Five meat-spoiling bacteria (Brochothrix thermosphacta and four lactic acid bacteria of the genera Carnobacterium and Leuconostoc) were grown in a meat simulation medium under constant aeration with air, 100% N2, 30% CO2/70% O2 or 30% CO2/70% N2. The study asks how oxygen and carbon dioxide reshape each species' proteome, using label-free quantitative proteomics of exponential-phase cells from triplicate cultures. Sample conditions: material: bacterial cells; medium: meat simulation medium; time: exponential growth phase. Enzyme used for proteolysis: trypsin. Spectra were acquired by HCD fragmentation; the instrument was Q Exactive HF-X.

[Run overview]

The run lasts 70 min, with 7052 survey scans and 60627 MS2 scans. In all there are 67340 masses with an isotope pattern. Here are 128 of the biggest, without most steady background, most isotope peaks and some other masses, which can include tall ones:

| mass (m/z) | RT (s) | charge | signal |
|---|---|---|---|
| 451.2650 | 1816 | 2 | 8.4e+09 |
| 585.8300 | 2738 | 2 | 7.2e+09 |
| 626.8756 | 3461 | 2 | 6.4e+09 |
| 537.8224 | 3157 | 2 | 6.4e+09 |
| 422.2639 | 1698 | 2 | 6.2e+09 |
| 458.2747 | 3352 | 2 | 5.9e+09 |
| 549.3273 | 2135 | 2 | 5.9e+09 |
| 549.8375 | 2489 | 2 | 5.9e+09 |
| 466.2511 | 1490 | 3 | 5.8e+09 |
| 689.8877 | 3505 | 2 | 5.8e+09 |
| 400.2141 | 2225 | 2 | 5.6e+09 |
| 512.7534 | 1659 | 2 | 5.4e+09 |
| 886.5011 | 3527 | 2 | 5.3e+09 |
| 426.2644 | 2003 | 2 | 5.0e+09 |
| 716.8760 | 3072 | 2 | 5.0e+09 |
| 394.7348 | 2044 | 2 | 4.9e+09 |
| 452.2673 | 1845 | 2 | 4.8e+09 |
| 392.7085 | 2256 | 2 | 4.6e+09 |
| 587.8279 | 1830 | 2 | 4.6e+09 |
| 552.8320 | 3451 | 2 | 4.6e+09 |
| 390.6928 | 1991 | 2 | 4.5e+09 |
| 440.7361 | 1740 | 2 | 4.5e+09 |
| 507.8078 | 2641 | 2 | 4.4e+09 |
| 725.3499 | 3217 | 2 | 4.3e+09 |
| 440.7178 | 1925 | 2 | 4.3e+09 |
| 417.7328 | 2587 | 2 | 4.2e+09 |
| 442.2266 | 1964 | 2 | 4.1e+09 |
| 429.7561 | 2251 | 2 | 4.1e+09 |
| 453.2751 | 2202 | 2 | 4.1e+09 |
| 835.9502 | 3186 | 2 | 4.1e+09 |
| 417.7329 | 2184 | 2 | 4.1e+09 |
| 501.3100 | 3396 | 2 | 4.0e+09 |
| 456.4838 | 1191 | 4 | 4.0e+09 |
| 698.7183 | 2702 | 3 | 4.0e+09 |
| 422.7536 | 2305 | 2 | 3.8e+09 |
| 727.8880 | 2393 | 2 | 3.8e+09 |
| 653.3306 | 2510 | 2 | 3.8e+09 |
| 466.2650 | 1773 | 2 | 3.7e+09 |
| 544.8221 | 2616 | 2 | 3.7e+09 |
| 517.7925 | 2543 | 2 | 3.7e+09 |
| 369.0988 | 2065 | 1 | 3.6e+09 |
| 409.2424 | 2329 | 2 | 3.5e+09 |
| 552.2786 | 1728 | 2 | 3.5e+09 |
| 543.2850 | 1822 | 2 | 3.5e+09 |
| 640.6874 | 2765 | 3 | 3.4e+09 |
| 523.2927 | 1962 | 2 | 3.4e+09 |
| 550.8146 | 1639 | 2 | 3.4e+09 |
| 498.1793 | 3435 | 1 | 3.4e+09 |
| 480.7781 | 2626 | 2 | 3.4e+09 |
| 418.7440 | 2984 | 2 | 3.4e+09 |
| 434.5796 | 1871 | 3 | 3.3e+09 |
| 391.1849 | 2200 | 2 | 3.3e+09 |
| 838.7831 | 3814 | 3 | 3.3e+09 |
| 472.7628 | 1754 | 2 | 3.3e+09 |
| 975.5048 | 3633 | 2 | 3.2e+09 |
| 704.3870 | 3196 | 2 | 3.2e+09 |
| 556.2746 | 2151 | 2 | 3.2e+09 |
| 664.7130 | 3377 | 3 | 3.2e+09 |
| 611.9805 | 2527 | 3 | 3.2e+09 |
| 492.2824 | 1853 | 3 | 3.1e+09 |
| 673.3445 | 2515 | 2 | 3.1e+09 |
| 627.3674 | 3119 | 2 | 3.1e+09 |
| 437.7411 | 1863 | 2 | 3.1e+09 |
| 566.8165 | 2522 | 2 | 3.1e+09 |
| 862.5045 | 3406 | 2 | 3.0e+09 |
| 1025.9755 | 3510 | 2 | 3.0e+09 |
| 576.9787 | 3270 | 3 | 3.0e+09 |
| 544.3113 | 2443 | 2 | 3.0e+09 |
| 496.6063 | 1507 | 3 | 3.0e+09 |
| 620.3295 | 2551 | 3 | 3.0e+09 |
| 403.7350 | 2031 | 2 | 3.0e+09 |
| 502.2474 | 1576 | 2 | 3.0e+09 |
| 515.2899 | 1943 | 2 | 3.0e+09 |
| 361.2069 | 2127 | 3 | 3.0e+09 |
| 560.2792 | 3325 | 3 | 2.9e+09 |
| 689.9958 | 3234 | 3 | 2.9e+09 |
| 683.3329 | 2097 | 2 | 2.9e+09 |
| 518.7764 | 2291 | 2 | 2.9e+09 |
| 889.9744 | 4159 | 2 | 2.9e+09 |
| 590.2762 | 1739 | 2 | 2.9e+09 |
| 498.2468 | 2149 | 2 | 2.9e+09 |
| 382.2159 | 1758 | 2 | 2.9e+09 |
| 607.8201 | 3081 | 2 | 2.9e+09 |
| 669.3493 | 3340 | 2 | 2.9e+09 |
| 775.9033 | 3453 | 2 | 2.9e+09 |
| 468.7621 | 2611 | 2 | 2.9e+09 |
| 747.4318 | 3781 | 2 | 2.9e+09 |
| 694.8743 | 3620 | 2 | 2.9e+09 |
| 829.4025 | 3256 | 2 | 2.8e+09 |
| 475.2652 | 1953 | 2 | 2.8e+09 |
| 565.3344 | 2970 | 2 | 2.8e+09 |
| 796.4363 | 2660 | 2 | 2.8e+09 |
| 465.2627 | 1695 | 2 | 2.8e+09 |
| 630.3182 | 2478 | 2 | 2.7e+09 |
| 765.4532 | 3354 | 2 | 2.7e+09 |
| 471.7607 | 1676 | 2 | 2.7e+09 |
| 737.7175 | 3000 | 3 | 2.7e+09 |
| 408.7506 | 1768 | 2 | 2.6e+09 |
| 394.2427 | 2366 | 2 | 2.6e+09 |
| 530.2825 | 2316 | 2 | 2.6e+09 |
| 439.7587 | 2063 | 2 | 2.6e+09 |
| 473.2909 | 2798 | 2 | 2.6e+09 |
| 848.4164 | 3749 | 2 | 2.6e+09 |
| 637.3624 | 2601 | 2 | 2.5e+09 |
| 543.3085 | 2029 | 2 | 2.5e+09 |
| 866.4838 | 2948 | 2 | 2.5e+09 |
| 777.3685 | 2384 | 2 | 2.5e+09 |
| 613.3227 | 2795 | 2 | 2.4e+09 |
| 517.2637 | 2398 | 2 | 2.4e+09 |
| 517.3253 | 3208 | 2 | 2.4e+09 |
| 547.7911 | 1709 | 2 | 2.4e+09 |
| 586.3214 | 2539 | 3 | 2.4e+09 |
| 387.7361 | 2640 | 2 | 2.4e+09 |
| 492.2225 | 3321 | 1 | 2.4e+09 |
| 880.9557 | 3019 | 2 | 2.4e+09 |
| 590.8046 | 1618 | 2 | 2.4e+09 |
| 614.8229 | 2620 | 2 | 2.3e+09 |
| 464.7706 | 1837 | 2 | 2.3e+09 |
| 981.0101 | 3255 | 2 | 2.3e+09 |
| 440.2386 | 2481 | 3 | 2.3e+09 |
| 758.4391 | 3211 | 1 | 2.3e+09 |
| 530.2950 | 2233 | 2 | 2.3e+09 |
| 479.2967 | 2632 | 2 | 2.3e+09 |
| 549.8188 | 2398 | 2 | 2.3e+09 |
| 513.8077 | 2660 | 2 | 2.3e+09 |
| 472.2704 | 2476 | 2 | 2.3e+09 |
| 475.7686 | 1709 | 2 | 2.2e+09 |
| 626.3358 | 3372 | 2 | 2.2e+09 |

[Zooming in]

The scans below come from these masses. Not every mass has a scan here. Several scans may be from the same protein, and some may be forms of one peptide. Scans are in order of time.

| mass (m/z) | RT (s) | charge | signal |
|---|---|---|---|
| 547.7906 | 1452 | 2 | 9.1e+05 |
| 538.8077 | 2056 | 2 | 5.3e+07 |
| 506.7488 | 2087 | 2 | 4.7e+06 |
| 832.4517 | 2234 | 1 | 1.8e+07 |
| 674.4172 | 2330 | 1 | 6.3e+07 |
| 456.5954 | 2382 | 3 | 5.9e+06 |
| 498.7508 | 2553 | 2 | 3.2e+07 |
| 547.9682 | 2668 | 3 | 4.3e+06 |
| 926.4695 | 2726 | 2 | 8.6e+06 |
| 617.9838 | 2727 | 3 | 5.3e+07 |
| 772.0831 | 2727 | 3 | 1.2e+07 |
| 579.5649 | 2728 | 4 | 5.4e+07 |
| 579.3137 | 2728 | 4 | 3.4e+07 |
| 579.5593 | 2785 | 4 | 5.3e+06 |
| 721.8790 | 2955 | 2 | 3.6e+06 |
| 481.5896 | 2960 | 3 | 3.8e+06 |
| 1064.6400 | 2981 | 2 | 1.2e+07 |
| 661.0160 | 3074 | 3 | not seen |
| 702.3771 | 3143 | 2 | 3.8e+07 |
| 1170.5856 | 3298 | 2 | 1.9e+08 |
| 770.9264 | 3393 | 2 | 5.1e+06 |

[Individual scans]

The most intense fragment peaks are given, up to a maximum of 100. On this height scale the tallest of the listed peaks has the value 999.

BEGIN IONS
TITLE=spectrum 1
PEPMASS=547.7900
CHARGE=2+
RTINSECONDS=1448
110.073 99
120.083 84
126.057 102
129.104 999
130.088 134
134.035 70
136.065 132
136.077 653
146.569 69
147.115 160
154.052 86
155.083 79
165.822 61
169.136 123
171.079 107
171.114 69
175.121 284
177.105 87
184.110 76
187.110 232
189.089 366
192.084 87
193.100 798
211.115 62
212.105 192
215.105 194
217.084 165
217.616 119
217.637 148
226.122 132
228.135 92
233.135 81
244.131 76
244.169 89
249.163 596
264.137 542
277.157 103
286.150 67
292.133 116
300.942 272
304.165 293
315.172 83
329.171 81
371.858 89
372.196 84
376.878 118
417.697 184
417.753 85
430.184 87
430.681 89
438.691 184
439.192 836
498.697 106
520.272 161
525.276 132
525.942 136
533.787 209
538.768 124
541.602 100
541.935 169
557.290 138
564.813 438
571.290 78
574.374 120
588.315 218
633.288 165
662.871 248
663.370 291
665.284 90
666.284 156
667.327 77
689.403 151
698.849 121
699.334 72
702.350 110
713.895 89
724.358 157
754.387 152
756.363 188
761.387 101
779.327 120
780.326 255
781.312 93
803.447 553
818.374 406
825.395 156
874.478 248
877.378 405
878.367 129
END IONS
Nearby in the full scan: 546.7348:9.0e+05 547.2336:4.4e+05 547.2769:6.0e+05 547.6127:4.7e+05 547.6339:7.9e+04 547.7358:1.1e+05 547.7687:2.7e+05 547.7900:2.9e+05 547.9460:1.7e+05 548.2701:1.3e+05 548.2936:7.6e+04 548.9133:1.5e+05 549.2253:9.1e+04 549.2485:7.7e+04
Suggested sequence: no confident match

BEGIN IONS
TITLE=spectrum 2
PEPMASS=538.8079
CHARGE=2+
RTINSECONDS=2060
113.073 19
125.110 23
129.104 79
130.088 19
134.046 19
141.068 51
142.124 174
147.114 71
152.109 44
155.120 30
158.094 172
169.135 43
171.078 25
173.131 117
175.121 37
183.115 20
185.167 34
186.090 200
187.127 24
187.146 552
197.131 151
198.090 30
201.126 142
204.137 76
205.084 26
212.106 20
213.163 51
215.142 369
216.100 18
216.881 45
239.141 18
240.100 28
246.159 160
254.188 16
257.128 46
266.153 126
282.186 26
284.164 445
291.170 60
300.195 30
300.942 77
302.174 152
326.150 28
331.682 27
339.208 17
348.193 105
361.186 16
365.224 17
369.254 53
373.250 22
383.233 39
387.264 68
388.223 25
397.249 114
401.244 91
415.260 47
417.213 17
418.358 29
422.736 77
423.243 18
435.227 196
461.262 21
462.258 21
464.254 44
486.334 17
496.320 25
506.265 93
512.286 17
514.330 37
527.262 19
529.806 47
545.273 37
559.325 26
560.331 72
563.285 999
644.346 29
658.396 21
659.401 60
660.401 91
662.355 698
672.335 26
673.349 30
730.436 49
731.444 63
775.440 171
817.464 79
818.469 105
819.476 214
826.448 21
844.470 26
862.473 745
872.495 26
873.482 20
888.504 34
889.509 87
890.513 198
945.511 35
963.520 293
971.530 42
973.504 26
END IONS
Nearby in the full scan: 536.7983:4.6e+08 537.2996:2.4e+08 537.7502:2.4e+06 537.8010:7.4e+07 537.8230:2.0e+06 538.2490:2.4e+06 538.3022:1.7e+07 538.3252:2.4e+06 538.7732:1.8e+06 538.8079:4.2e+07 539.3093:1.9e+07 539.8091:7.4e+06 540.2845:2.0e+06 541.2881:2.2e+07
Suggested sequence: ITSLVGASGSGK, very high
From: Phosphate ABC transporter ATP-binding protein (pstB, A0AB35FYI5)
Fragment matches: 147.114 -> y1, 204.137 -> y2, 291.170 -> y3, 348.193 -> y4, 435.227 -> y5, 506.265 -> y6, 563.285 -> y7, 662.355 -> y8, 331.682 -> y8++, 775.440 -> y9, 388.223 -> y9++, 862.473 -> y10, 963.520 -> y11, 215.142 -> b2, 302.174 -> b3, 415.260 -> b4, 514.330 -> b5, 873.482 -> b10, 129.104 -> y1-H2O, 130.088 -> y1-NH3, 417.213 -> y5-H2O, 545.273 -> y7-H2O, 644.346 -> y8-H2O, 844.470 -> y10-H2O, 422.736 -> y10-H2O++, 945.511 -> y11-H2O, 197.131 -> b2-H2O, 284.164 -> b3-H2O, 397.249 -> b4-H2O, 496.320 -> b5-H2O, 187.146 -> a2, 387.264 -> a4, 486.334 -> a5, 529.806 -> precursor-H2O++, 173.131 -> internal SL-CO, 183.115 -> internal SL-H2O, 185.167 -> internal LV-CO, 198.090 -> internal GAS-H2O, 201.126 -> internal SL, 213.163 -> internal LV, 216.100 -> internal GAS, 282.186 -> internal SLV-H2O, 300.195 -> internal SLV, 401.244 -> internal TSLV

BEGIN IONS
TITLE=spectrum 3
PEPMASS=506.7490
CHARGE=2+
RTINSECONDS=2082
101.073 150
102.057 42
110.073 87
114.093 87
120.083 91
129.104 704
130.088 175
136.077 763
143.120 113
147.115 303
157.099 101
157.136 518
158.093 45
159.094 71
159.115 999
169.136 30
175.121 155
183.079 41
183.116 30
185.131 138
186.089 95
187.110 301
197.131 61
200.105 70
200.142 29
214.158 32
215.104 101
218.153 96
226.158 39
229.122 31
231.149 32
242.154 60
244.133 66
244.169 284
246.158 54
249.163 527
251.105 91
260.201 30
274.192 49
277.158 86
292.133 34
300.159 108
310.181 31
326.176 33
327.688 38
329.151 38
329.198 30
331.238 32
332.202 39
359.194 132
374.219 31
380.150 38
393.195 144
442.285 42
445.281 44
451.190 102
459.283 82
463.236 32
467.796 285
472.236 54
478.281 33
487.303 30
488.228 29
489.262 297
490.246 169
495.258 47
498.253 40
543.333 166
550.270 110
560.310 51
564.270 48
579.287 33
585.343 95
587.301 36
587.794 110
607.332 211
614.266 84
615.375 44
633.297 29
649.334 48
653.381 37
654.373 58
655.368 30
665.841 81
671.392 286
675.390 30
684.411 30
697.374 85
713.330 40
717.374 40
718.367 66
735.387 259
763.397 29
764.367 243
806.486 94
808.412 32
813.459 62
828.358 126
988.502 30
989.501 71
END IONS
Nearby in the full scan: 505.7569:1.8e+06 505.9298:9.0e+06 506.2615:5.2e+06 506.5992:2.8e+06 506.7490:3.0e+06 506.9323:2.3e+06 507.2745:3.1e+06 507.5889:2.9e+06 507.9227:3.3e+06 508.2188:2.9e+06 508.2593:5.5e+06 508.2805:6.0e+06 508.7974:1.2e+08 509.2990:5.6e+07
Suggested sequence: AIDVYEM[+15.9949]R, very high
From: Phosphate ABC transporter ATP-binding protein (pstB, A0AB35FYI5)
Fragment matches: 175.121 -> y1, 451.190 -> y3, 614.266 -> y4, 713.330 -> y5, 828.358 -> y6, 185.131 -> b2, 300.159 -> b3, 158.093 -> y1-NH3, 550.270 -> y4-CH4SO, 649.334 -> y5-CH4SO, 764.367 -> y6-CH4SO, 157.136 -> a2, 102.057 -> imm. E, 136.077 -> imm. Y
Further peaks fit a co-eluting peptide: AQEVPEAIR (2+), giving 200.105 -> b2, 329.151 -> b3, 585.343 -> y5, 684.411 -> y6, 813.459 -> y7

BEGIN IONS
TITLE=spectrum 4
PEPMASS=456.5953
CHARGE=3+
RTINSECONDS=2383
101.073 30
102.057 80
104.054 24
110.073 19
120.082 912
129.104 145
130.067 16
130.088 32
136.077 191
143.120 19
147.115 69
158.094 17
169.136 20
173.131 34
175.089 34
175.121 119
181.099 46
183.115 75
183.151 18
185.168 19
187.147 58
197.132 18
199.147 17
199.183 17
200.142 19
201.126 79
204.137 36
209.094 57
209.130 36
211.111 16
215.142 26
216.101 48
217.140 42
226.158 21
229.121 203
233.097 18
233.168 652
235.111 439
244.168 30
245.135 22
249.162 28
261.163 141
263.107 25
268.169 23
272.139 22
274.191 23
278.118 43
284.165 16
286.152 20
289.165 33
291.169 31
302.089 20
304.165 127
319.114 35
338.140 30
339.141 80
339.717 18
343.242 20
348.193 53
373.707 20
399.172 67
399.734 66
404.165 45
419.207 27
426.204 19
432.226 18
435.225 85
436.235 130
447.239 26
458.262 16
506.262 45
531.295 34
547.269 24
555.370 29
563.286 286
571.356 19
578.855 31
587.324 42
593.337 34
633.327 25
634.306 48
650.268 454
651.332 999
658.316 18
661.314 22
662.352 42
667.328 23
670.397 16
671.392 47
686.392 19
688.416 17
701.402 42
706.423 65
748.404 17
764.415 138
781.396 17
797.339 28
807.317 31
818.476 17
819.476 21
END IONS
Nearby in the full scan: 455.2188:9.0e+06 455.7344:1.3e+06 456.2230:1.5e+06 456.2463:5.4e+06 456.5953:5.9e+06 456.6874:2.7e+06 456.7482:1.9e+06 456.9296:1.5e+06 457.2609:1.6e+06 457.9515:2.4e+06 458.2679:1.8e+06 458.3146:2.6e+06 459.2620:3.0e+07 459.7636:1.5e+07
Compared with scan 2, this peptide measures about 291.16 Da heavier. Recurring here: that scan's y1, y2, y3, y4, y5, y6, y7 and y8. Moved by the same mass: scan 2's b3 to 593.337 (b5 here), b4 to 706.423 (b6 here).
Suggested sequence: YKITSLVGASGSGK, high
From: Phosphate ABC transporter ATP-binding protein (pstB, A0AB35FYI5)
Fragment matches: 147.115 -> y1, 204.137 -> y2, 291.169 -> y3, 348.193 -> y4, 435.225 -> y5, 506.262 -> y6, 563.286 -> y7, 662.352 -> y8, 593.337 -> b5, 706.423 -> b6, 129.104 -> y1-H2O, 130.088 -> y1-NH3, 688.416 -> b6-H2O, 136.077 -> imm. Y

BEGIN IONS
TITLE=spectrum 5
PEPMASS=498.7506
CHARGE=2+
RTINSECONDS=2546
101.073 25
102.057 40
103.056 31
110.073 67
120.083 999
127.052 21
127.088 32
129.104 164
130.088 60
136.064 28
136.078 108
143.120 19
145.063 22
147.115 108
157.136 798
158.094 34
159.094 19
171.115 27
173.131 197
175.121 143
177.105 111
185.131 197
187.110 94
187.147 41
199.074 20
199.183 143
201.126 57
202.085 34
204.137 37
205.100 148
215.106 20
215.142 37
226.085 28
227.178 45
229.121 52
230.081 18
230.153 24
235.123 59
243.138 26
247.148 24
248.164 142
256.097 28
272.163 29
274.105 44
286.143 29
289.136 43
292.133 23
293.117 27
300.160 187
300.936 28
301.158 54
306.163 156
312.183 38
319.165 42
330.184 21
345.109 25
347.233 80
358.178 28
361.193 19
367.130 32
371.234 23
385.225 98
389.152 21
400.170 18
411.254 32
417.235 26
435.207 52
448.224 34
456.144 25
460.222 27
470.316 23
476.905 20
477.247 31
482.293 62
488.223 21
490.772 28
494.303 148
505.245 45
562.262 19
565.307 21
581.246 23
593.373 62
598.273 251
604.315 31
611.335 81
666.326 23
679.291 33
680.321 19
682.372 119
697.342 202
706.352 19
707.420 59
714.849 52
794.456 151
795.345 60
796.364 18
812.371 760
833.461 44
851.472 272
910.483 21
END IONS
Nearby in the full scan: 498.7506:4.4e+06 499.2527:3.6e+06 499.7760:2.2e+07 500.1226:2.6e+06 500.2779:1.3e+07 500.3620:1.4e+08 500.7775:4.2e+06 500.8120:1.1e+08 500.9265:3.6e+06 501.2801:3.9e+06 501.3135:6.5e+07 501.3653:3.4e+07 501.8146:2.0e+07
Compared with scan 3, this peptide measures about 16.00 Da lighter. Shared peaks include that scan's b2, b3 and y1. Shifted by that mass: scan 3's y4 to 598.273, y5 to 697.342, y6 to 812.371.
Suggested sequence: AIDVYEMR, very high
From: Phosphate ABC transporter ATP-binding protein (pstB, A0AB35FYI5)
Fragment matches: 175.121 -> y1, 306.163 -> y2, 435.207 -> y3, 598.273 -> y4, 697.342 -> y5, 812.371 -> y6, 185.131 -> b2, 300.160 -> b3, 158.094 -> y1-NH3, 289.136 -> y2-NH3, 581.246 -> y4-NH3, 680.321 -> y5-NH3, 795.345 -> y6-NH3, 157.136 -> a2, 272.163 -> a3, 102.057 -> imm. E, 136.078 -> imm. Y
Further peaks fit a co-eluting peptide: LLENDDLAEAVHR (3+), giving 227.178 -> b2, 312.183 -> y2, 411.254 -> y3, 482.293 -> y4, 611.335 -> y5, 682.372 -> y6, 910.483 -> y8

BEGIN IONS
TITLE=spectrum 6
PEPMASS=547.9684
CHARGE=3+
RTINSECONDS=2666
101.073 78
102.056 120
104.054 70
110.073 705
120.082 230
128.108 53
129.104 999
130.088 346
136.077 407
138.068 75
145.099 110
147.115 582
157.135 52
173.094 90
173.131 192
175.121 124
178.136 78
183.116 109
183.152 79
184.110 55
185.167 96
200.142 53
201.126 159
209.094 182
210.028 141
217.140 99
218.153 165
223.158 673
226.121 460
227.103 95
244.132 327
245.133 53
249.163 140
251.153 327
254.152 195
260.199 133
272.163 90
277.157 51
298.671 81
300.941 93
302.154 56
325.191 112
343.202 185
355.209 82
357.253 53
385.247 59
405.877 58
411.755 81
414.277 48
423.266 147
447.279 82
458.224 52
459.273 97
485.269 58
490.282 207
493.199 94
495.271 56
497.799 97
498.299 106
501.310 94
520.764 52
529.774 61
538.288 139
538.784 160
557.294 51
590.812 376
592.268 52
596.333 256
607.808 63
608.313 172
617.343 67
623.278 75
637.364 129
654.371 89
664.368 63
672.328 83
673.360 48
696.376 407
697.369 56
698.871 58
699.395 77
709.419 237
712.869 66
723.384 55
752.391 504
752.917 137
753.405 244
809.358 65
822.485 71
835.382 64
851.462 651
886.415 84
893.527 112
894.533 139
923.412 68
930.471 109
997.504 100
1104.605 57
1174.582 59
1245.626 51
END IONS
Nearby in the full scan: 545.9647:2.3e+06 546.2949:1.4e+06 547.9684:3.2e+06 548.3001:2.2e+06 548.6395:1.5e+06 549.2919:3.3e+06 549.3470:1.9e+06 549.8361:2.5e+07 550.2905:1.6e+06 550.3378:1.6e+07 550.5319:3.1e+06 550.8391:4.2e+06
Suggested sequence: HIGMVFQRPNPFAK, very high
From: Phosphate ABC transporter ATP-binding protein (pstB, A0AB35FYI5)
Fragment matches: 147.115 -> y1, 218.153 -> y2, 183.116 -> y3++, 1104.605 -> y9, 696.376 -> y12++, 752.917 -> y13++, 251.153 -> b2, 538.288 -> b5, 485.269 -> b8++, 590.812 -> b10++, 712.869 -> b12++, 129.104 -> y1-H2O, 130.088 -> y1-NH3, 200.142 -> y2-H2O, 201.126 -> y2-NH3, 223.158 -> a2, 302.154 -> internal IGM, 101.073 -> imm. Q, 104.054 -> imm. M, 110.073 -> imm. H, 120.082 -> imm. F

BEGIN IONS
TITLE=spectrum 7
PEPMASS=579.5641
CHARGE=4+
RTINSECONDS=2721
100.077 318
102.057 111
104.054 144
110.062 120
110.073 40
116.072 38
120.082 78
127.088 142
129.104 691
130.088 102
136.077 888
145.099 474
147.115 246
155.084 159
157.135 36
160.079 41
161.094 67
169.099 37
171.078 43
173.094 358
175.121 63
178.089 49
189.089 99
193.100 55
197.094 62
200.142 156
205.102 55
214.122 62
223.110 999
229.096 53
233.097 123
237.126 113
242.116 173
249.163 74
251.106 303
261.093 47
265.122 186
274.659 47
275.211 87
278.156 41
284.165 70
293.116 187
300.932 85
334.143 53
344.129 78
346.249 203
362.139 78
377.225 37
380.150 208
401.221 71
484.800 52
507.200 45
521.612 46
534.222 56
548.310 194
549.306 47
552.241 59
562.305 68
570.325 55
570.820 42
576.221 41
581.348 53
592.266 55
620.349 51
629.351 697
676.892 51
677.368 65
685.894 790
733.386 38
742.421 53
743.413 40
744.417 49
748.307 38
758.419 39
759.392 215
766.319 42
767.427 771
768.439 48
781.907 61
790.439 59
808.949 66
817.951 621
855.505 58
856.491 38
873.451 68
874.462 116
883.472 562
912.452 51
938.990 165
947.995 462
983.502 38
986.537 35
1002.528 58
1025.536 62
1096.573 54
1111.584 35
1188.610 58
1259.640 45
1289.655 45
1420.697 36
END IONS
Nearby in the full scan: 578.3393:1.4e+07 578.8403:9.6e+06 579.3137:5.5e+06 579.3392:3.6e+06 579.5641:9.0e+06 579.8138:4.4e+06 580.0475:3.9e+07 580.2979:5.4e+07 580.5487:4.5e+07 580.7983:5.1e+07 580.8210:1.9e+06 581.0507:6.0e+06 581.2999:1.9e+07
Suggested sequence: VNNIDLKPASEFITENKPER with an M+1 precursor, low
From: Phosphate ABC transporter ATP-binding protein (pstB, A0AB35FYI5), if the peptide is right
Fragment matches: 175.121 -> y1, 401.221 -> y3, 873.451 -> y7, 986.537 -> y8, 759.392 -> y13++, 214.122 -> b2, 197.094 -> b2-NH3, 102.057 -> imm. E, 120.082 -> imm. F

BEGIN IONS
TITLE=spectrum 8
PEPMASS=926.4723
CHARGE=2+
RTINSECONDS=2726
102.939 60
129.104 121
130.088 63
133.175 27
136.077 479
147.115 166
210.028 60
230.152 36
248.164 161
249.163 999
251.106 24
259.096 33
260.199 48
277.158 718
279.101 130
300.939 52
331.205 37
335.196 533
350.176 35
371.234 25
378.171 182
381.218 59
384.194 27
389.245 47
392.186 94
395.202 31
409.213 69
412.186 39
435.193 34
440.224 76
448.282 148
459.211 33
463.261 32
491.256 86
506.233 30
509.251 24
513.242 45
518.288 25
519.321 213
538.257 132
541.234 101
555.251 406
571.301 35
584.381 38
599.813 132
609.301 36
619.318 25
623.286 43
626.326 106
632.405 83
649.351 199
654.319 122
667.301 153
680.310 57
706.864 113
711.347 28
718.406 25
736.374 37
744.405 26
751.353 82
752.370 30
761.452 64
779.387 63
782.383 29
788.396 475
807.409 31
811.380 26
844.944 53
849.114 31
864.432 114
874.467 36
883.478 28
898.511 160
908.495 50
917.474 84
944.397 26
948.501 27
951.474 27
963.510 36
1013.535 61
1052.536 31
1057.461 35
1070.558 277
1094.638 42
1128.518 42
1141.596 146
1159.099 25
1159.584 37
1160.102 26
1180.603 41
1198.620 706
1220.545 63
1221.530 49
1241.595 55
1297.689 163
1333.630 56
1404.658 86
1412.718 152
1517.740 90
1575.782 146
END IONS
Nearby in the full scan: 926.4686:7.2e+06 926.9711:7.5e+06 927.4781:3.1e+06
Suggested sequence: YIYDVGAGDHEIAISTK, very high
From: Phosphate ABC transporter ATP-binding protein (pstB, A0AB35FYI5)
Fragment matches: 147.115 -> y1, 248.164 -> y2, 335.196 -> y3, 448.282 -> y4, 519.321 -> y5, 632.405 -> y6, 761.452 -> y7, 898.511 -> y8, 1013.535 -> y9, 1070.558 -> y10, 1141.596 -> y11, 571.301 -> y11++, 1198.620 -> y12, 599.813 -> y12++, 1297.689 -> y13, 649.351 -> y13++, 1412.718 -> y14, 706.864 -> y14++, 1575.782 -> y15, 788.396 -> y15++, 844.944 -> y16++, 277.158 -> b2, 440.224 -> b3, 555.251 -> b4, 654.319 -> b5, 711.347 -> b6, 782.383 -> b7, 1220.545 -> b11, 1333.630 -> b12, 1404.658 -> b13, 1517.740 -> b14, 129.104 -> y1-H2O, 130.088 -> y1-NH3, 230.152 -> y2-H2O, 1180.603 -> y12-H2O, 779.387 -> y15-H2O++, 249.163 -> a2, 626.326 -> a5, 917.474 -> precursor-H2O++, 251.106 -> internal YD-CO, 279.101 -> internal YD, 378.171 -> internal YDV, 392.186 -> internal IYD, 435.193 -> internal YDVG, 491.256 -> internal IYDV, 136.077 -> imm. Y

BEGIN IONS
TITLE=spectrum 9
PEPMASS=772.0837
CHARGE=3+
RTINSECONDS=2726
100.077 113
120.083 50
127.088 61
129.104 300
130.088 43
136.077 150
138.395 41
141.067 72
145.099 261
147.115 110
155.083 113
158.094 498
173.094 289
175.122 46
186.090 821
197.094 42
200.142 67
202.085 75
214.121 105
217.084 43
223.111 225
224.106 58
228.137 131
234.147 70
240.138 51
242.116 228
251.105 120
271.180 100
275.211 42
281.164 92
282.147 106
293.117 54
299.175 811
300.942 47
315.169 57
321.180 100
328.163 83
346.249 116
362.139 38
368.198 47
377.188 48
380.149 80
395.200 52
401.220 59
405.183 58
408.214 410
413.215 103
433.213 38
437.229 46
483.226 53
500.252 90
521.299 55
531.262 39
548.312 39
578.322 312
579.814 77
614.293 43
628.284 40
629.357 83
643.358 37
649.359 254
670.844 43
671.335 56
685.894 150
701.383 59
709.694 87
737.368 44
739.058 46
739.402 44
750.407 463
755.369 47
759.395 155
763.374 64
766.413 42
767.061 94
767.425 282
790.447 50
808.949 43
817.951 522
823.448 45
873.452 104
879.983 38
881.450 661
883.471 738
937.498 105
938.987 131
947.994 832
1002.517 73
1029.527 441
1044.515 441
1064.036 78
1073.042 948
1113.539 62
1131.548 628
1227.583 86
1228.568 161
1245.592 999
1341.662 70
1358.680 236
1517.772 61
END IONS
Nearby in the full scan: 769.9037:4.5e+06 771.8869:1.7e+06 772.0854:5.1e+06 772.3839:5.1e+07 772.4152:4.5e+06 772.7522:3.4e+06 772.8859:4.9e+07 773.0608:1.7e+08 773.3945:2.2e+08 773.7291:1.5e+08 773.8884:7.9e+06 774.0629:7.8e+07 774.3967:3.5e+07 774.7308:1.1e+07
Suggested sequence: VNNIDLKPASEFITENKPER, high
From: Phosphate ABC transporter ATP-binding protein (pstB, A0AB35FYI5)
Fragment matches: 175.122 -> y1, 401.220 -> y3, 643.358 -> y5, 873.452 -> y7, 437.229 -> y7++, 1517.772 -> y13, 759.395 -> y13++, 823.448 -> y14++, 879.983 -> y15++, 937.498 -> y16++, 739.058 -> y19+++, 214.121 -> b2, 328.163 -> b3, 158.094 -> y1-NH3, 755.369 -> y6-NH3, 197.094 -> b2-NH3, 766.413 -> precursor-NH3+++, 120.083 -> imm. F
Further peaks fit a co-eluting peptide: NALNSYMTAGISSSK (2+), giving 147.115 -> y1, 186.090 -> b2, 234.147 -> y2, 299.175 -> b3, 321.180 -> y3, 408.214 -> y4, 500.252 -> b5, 521.299 -> y5, 578.322 -> y6, 649.359 -> y7, 750.407 -> y8, 881.450 -> y9, 1044.515 -> y10, 1131.548 -> y11, 1245.592 -> y12, 1358.680 -> y13

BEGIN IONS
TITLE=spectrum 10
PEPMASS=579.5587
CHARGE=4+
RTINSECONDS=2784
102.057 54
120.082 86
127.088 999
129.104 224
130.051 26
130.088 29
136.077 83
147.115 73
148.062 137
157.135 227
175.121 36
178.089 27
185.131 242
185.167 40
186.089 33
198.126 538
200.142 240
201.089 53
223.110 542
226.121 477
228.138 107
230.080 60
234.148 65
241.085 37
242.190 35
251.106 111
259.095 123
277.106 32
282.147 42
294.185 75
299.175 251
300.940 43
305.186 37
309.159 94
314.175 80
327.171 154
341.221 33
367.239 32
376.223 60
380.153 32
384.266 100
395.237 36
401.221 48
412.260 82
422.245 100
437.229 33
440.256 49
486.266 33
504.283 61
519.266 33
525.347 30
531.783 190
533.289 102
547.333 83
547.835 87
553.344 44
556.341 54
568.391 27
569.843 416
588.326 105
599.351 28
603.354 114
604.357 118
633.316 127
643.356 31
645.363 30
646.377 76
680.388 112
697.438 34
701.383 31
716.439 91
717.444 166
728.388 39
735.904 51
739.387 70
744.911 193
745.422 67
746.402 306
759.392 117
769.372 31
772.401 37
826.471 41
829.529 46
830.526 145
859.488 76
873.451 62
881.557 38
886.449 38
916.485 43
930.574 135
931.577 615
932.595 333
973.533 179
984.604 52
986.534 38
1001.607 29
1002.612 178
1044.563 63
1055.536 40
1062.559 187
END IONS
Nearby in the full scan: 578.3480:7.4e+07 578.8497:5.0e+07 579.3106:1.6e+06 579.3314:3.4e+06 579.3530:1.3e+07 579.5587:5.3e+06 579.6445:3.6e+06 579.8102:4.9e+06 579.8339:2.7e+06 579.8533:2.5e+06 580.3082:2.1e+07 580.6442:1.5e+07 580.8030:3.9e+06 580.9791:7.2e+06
Suggested sequence: VN[+0.9840]NIDLKPASEFITENKPER, very low or VNN[+0.9840]IDLKPASEFITENKPER, very low
From: Phosphate ABC transporter ATP-binding protein (pstB, A0AB35FYI5), if the peptide is right
Fragment matches under the best match: 175.121 -> y1, 401.221 -> y3, 643.356 -> y5, 772.401 -> y6, 873.451 -> y7, 437.229 -> y7++, 986.534 -> y8, 759.392 -> y13++, 739.387 -> y19+++, 102.057 -> imm. E, 120.082 -> imm. F

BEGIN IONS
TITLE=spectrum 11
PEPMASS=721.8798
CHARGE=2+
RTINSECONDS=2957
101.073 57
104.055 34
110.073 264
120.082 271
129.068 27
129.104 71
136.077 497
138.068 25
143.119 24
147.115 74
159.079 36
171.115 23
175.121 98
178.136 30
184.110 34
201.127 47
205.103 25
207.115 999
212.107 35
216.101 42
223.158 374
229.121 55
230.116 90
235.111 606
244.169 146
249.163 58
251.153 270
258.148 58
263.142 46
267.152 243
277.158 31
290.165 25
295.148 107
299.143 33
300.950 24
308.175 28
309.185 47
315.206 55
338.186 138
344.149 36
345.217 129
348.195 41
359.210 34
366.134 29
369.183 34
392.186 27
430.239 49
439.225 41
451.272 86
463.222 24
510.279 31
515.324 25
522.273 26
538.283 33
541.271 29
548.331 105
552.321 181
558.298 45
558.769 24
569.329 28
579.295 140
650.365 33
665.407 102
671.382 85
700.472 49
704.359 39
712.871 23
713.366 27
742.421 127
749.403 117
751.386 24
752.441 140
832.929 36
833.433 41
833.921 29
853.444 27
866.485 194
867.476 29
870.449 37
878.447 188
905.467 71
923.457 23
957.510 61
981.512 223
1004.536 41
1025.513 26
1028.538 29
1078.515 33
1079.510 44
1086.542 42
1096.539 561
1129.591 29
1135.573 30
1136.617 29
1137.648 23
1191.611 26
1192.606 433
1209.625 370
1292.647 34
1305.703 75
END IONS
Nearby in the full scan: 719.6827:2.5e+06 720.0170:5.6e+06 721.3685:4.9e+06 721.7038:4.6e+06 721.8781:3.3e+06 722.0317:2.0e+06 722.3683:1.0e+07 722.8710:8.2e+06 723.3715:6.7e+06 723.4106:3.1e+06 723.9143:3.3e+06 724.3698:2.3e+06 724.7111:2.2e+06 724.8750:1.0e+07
Against scan 6, the neutral mass is about 199.14 Da lighter. The peaks in common include scan 6's b2 and b5. Moved by the same mass: scan 6's y9 to 905.467 (y7 here).
Suggested sequence: HIGMVFQRPNPF, moderate
From: Phosphate ABC transporter ATP-binding protein (pstB, A0AB35FYI5), if the peptide is right
Fragment matches: 263.142 -> y2, 905.467 -> y7, 1004.536 -> y8, 1135.573 -> y9, 1192.606 -> y10, 1305.703 -> y11, 251.153 -> b2, 308.175 -> b3, 439.225 -> b4, 538.283 -> b5, 290.165 -> b3-H2O, 223.158 -> a2, 712.871 -> precursor-H2O++, 713.366 -> precursor-NH3++, 101.073 -> imm. Q, 104.055 -> imm. M, 110.073 -> imm. H, 120.082 -> imm. F

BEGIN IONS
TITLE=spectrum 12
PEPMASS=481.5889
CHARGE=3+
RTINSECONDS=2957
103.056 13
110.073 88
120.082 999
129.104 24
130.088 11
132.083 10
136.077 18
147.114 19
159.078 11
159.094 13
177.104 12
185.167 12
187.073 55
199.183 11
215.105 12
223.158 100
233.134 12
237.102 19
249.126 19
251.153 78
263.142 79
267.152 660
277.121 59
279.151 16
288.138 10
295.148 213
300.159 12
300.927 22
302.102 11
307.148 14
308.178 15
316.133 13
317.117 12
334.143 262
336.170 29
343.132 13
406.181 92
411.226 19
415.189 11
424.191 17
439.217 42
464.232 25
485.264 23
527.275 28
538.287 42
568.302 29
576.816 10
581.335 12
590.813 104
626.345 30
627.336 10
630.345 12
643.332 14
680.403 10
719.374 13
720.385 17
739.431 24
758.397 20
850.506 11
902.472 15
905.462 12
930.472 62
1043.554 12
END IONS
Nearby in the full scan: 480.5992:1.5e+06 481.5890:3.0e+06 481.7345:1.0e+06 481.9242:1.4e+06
Compared with scan 6, the neutral mass is about 199.14 Da lighter. Shared peaks include that scan's b2, b5, b8++ and b10++.
Suggested sequence: HIGMVFQRPNPF, high
From: Phosphate ABC transporter ATP-binding protein (pstB, A0AB35FYI5)
Fragment matches: 263.142 -> y2, 630.345 -> y5, 758.397 -> y6, 568.302 -> y9++, 251.153 -> b2, 308.178 -> b3, 439.217 -> b4, 538.287 -> b5, 485.264 -> b8++, 590.813 -> b10++, 223.158 -> a2, 110.073 -> imm. H, 120.082 -> imm. F

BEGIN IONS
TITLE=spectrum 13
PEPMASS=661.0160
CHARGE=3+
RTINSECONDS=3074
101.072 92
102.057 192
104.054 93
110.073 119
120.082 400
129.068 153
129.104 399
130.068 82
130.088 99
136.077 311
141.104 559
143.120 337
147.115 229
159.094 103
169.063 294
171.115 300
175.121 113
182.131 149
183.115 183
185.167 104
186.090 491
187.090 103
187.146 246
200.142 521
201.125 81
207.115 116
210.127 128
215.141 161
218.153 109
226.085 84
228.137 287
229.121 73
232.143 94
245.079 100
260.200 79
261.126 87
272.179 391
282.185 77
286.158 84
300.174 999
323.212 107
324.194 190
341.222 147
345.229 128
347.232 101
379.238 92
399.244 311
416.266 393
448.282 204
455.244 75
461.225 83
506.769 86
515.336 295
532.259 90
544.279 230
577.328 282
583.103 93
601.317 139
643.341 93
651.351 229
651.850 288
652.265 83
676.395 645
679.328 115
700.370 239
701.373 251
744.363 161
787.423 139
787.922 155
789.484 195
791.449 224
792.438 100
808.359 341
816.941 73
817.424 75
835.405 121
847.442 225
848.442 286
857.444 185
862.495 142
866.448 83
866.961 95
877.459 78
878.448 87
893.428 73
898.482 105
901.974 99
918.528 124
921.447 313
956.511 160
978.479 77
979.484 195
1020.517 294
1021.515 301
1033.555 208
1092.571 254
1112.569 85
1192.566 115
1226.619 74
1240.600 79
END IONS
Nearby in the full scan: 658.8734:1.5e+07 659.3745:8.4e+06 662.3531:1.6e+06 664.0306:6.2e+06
Suggested sequence: GQYTKQELDEIVETSLK, very high
From: Phosphate ABC transporter ATP-binding protein (pstB, A0AB35FYI5)
Fragment matches: 147.115 -> y1, 260.200 -> y2, 347.232 -> y3, 448.282 -> y4, 577.328 -> y5, 676.395 -> y6, 789.484 -> y7, 918.528 -> y8, 1033.555 -> y9, 816.941 -> y14++, 898.482 -> y15++, 186.090 -> b2, 835.405 -> b7, 532.259 -> b9++, 1192.566 -> b10, 129.104 -> y1-H2O, 130.088 -> y1-NH3, 169.063 -> b2-NH3, 101.072 -> imm. Q, 102.057 -> imm. E, 136.077 -> imm. Y

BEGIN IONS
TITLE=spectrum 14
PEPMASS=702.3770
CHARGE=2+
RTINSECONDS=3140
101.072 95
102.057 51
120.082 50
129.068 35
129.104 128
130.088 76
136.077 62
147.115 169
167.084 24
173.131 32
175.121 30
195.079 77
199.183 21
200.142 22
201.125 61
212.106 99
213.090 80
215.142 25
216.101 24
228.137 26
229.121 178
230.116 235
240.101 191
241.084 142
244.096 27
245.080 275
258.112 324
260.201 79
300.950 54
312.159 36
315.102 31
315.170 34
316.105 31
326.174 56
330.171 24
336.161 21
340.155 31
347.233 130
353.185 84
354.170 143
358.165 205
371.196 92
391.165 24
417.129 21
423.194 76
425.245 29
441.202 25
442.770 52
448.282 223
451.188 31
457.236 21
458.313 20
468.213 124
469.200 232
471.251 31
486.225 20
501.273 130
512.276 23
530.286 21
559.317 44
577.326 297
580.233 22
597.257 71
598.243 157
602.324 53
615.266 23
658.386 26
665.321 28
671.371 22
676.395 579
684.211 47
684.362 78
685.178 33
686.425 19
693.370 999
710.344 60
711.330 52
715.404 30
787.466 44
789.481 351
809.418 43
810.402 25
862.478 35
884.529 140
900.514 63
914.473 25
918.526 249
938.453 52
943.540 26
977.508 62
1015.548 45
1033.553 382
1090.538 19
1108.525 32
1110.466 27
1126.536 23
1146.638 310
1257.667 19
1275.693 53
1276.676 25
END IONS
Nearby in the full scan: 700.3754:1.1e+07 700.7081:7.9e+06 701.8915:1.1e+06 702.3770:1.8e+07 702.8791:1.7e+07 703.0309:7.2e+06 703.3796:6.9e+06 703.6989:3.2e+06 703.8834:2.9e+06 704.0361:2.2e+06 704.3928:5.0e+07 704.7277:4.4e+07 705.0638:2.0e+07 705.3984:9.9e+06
Against scan 13, this peptide measures about 577.29 Da lighter. Shared peaks include scan 13's y2, y3, y4, y5, y6, y7, y8 and y9. Moved by the same mass: scan 13's b7 to 258.112 (b2 here), b10 to 615.266 (b5 here).
Suggested sequence: QELDEIVETSLK, very high
From: Phosphate ABC transporter ATP-binding protein (pstB, A0AB35FYI5)
Fragment matches: 147.115 -> y1, 260.201 -> y2, 347.233 -> y3, 448.282 -> y4, 577.326 -> y5, 676.395 -> y6, 789.481 -> y7, 918.526 -> y8, 1033.553 -> y9, 1146.638 -> y10, 1275.693 -> y11, 258.112 -> b2, 371.196 -> b3, 486.225 -> b4, 615.266 -> b5, 129.104 -> y1-H2O, 130.088 -> y1-NH3, 559.317 -> y5-H2O, 658.386 -> y6-H2O, 900.514 -> y8-H2O, 1015.548 -> y9-H2O, 1257.667 -> y11-H2O, 240.101 -> b2-H2O, 241.084 -> b2-NH3, 353.185 -> b3-H2O, 354.170 -> b3-NH3, 468.213 -> b4-H2O, 469.200 -> b4-NH3, 597.257 -> b5-H2O, 598.243 -> b5-NH3, 710.344 -> b6-H2O, 711.330 -> b6-NH3, 809.418 -> b7-H2O, 810.402 -> b7-NH3, 938.453 -> b8-H2O, 1126.536 -> b10-H2O, 101.072 -> a1, 230.116 -> a2, 693.370 -> precursor-H2O++, 173.131 -> internal SL-CO, 201.125 -> internal SL, 229.121 -> internal LD, 245.080 -> internal DE, 312.159 -> internal VET-H2O, 330.171 -> internal VET, 340.155 -> internal ELD-H2O, 358.165 -> internal ELD, 457.236 -> internal DEIV, 471.251 -> internal LDEI, 102.057 -> imm. E

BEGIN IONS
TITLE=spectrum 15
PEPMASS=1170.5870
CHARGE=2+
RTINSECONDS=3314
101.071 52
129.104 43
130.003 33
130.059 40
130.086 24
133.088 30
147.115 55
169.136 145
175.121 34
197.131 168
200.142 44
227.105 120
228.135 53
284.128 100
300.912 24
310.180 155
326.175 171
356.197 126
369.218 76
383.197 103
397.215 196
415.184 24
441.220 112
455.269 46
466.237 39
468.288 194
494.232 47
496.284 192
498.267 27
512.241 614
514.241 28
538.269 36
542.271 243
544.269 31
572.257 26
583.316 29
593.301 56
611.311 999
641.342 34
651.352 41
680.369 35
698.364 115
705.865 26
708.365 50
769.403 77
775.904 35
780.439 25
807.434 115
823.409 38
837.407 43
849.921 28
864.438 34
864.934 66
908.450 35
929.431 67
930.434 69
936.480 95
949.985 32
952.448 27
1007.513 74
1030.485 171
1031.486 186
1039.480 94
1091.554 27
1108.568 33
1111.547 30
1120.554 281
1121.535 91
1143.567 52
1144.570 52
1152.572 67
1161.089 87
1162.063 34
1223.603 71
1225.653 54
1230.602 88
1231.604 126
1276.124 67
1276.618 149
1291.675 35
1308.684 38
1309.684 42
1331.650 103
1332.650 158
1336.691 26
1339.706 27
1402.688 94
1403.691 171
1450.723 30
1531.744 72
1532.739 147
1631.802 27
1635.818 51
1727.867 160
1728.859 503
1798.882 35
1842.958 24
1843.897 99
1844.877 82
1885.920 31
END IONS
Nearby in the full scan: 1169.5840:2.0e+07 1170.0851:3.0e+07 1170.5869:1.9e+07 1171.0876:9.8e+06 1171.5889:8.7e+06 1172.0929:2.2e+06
Suggested sequence: NLQVSYGQNLALSEGDLSFER, high
From: Phosphate ABC transporter ATP-binding protein (pstB, A0AB35FYI5)
Fragment matches: 175.121 -> y1, 538.269 -> y4, 651.352 -> y5, 823.409 -> y7, 952.448 -> y8, 1039.480 -> y9, 1152.572 -> y10, 1223.603 -> y11, 1336.691 -> y12, 1450.723 -> y13, 1635.818 -> y15, 1798.882 -> y16, 1885.920 -> y17, 228.135 -> b2, 356.197 -> b3, 455.269 -> b4, 200.142 -> a2, 101.071 -> imm. Q

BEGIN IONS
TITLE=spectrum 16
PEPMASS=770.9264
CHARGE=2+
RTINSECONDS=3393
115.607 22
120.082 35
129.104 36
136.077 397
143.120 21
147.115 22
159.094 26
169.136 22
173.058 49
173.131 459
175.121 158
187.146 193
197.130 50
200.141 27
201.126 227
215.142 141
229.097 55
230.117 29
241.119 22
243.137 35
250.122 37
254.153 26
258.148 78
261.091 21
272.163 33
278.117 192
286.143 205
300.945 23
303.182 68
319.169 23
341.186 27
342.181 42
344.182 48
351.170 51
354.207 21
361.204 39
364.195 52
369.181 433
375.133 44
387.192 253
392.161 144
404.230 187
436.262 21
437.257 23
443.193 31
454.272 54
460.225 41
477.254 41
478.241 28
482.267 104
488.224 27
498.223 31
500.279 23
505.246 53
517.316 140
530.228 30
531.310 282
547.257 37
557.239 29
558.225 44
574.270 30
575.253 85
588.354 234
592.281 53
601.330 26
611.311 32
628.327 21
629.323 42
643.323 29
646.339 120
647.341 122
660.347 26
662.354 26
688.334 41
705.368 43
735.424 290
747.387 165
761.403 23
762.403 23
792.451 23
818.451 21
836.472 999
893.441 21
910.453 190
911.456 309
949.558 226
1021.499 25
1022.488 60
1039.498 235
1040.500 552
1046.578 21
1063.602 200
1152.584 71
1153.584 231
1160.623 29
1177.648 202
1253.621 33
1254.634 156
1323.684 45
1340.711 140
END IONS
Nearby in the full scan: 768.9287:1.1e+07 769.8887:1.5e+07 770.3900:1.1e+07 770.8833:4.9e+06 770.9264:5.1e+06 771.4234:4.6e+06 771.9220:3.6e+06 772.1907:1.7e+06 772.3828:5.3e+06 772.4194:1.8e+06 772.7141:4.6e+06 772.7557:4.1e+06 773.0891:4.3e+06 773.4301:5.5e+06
Suggested sequence: SIYNNITFALTQR, high
From: Phosphate ABC transporter ATP-binding protein (pstB, A0AB35FYI5)
Fragment matches: 175.121 -> y1, 303.182 -> y2, 404.230 -> y3, 517.316 -> y4, 588.354 -> y5, 735.424 -> y6, 836.472 -> y7, 949.558 -> y8, 1063.602 -> y9, 1177.648 -> y10, 1340.711 -> y11, 201.126 -> b2, 364.195 -> b3, 478.241 -> b4, 592.281 -> b5, 705.368 -> b6, 1046.578 -> y9-NH3, 1160.623 -> y10-NH3, 1323.684 -> y11-NH3, 460.225 -> b4-H2O, 574.270 -> b5-H2O, 575.253 -> b5-NH3, 688.334 -> b6-NH3, 173.131 -> a2, 762.403 -> precursor-NH3++, 187.146 -> internal IT-CO, 197.130 -> internal IT-H2O, 215.142 -> internal IT, 229.097 -> internal NN, 230.117 -> internal TQ, 250.122 -> internal YN-CO, 278.117 -> internal YN, 342.181 -> internal NNI, 392.161 -> internal YNN, 505.246 -> internal IYNN, 120.082 -> imm. F, 136.077 -> imm. Y

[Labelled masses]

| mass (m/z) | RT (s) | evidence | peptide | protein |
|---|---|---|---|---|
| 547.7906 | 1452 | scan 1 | unlabelled | - |
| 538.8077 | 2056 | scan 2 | ITSLVGASGSGK | pstB |
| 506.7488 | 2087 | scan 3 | AIDVYEM[+15.9949]R | pstB |
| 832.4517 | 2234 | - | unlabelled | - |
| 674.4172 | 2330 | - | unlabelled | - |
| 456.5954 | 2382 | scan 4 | YKITSLVGASGSGK | pstB |
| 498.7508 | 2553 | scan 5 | AIDVYEMR | pstB |
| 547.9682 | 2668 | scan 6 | HIGMVFQRPNPFAK | pstB |
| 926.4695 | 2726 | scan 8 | YIYDVGAGDHEIAISTK | pstB |
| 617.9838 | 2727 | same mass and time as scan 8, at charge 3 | YIYDVGAGDHEIAISTK | pstB |
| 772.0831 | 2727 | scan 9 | VNNIDLKPASEFITENKPER | pstB |
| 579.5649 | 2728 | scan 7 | VNNIDLKPASEFITENKPER with an M+1 precursor (uncertain) | pstB, if the peptide is right |
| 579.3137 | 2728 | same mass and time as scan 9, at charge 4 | VNNIDLKPASEFITENKPER | pstB |
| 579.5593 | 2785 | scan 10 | VN[+0.9840]NIDLKPASEFITENKPER (only a guess) | pstB, if the peptide is right |
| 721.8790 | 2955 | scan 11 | HIGMVFQRPNPF (uncertain) | pstB, if the peptide is right |
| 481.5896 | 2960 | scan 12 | HIGMVFQRPNPF | pstB |
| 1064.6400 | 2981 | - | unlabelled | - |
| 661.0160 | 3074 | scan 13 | GQYTKQELDEIVETSLK | pstB |
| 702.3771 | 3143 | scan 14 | QELDEIVETSLK | pstB |
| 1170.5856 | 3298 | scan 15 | NLQVSYGQNLALSEGDLSFER | pstB |
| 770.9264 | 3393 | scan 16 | SIYNNITFALTQR | pstB |

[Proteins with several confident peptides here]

- Scans 2, 3, 4, 5, 6, 8, 9, 12, 13, 14, 15 and 16: 11 peptides of Phosphate ABC transporter ATP-binding protein (pstB, A0AB35FYI5). These scans cover residues 2-73, 105-112 and 114-157 of its 279 residues. Scans 7, 10 and 11 may belong here too.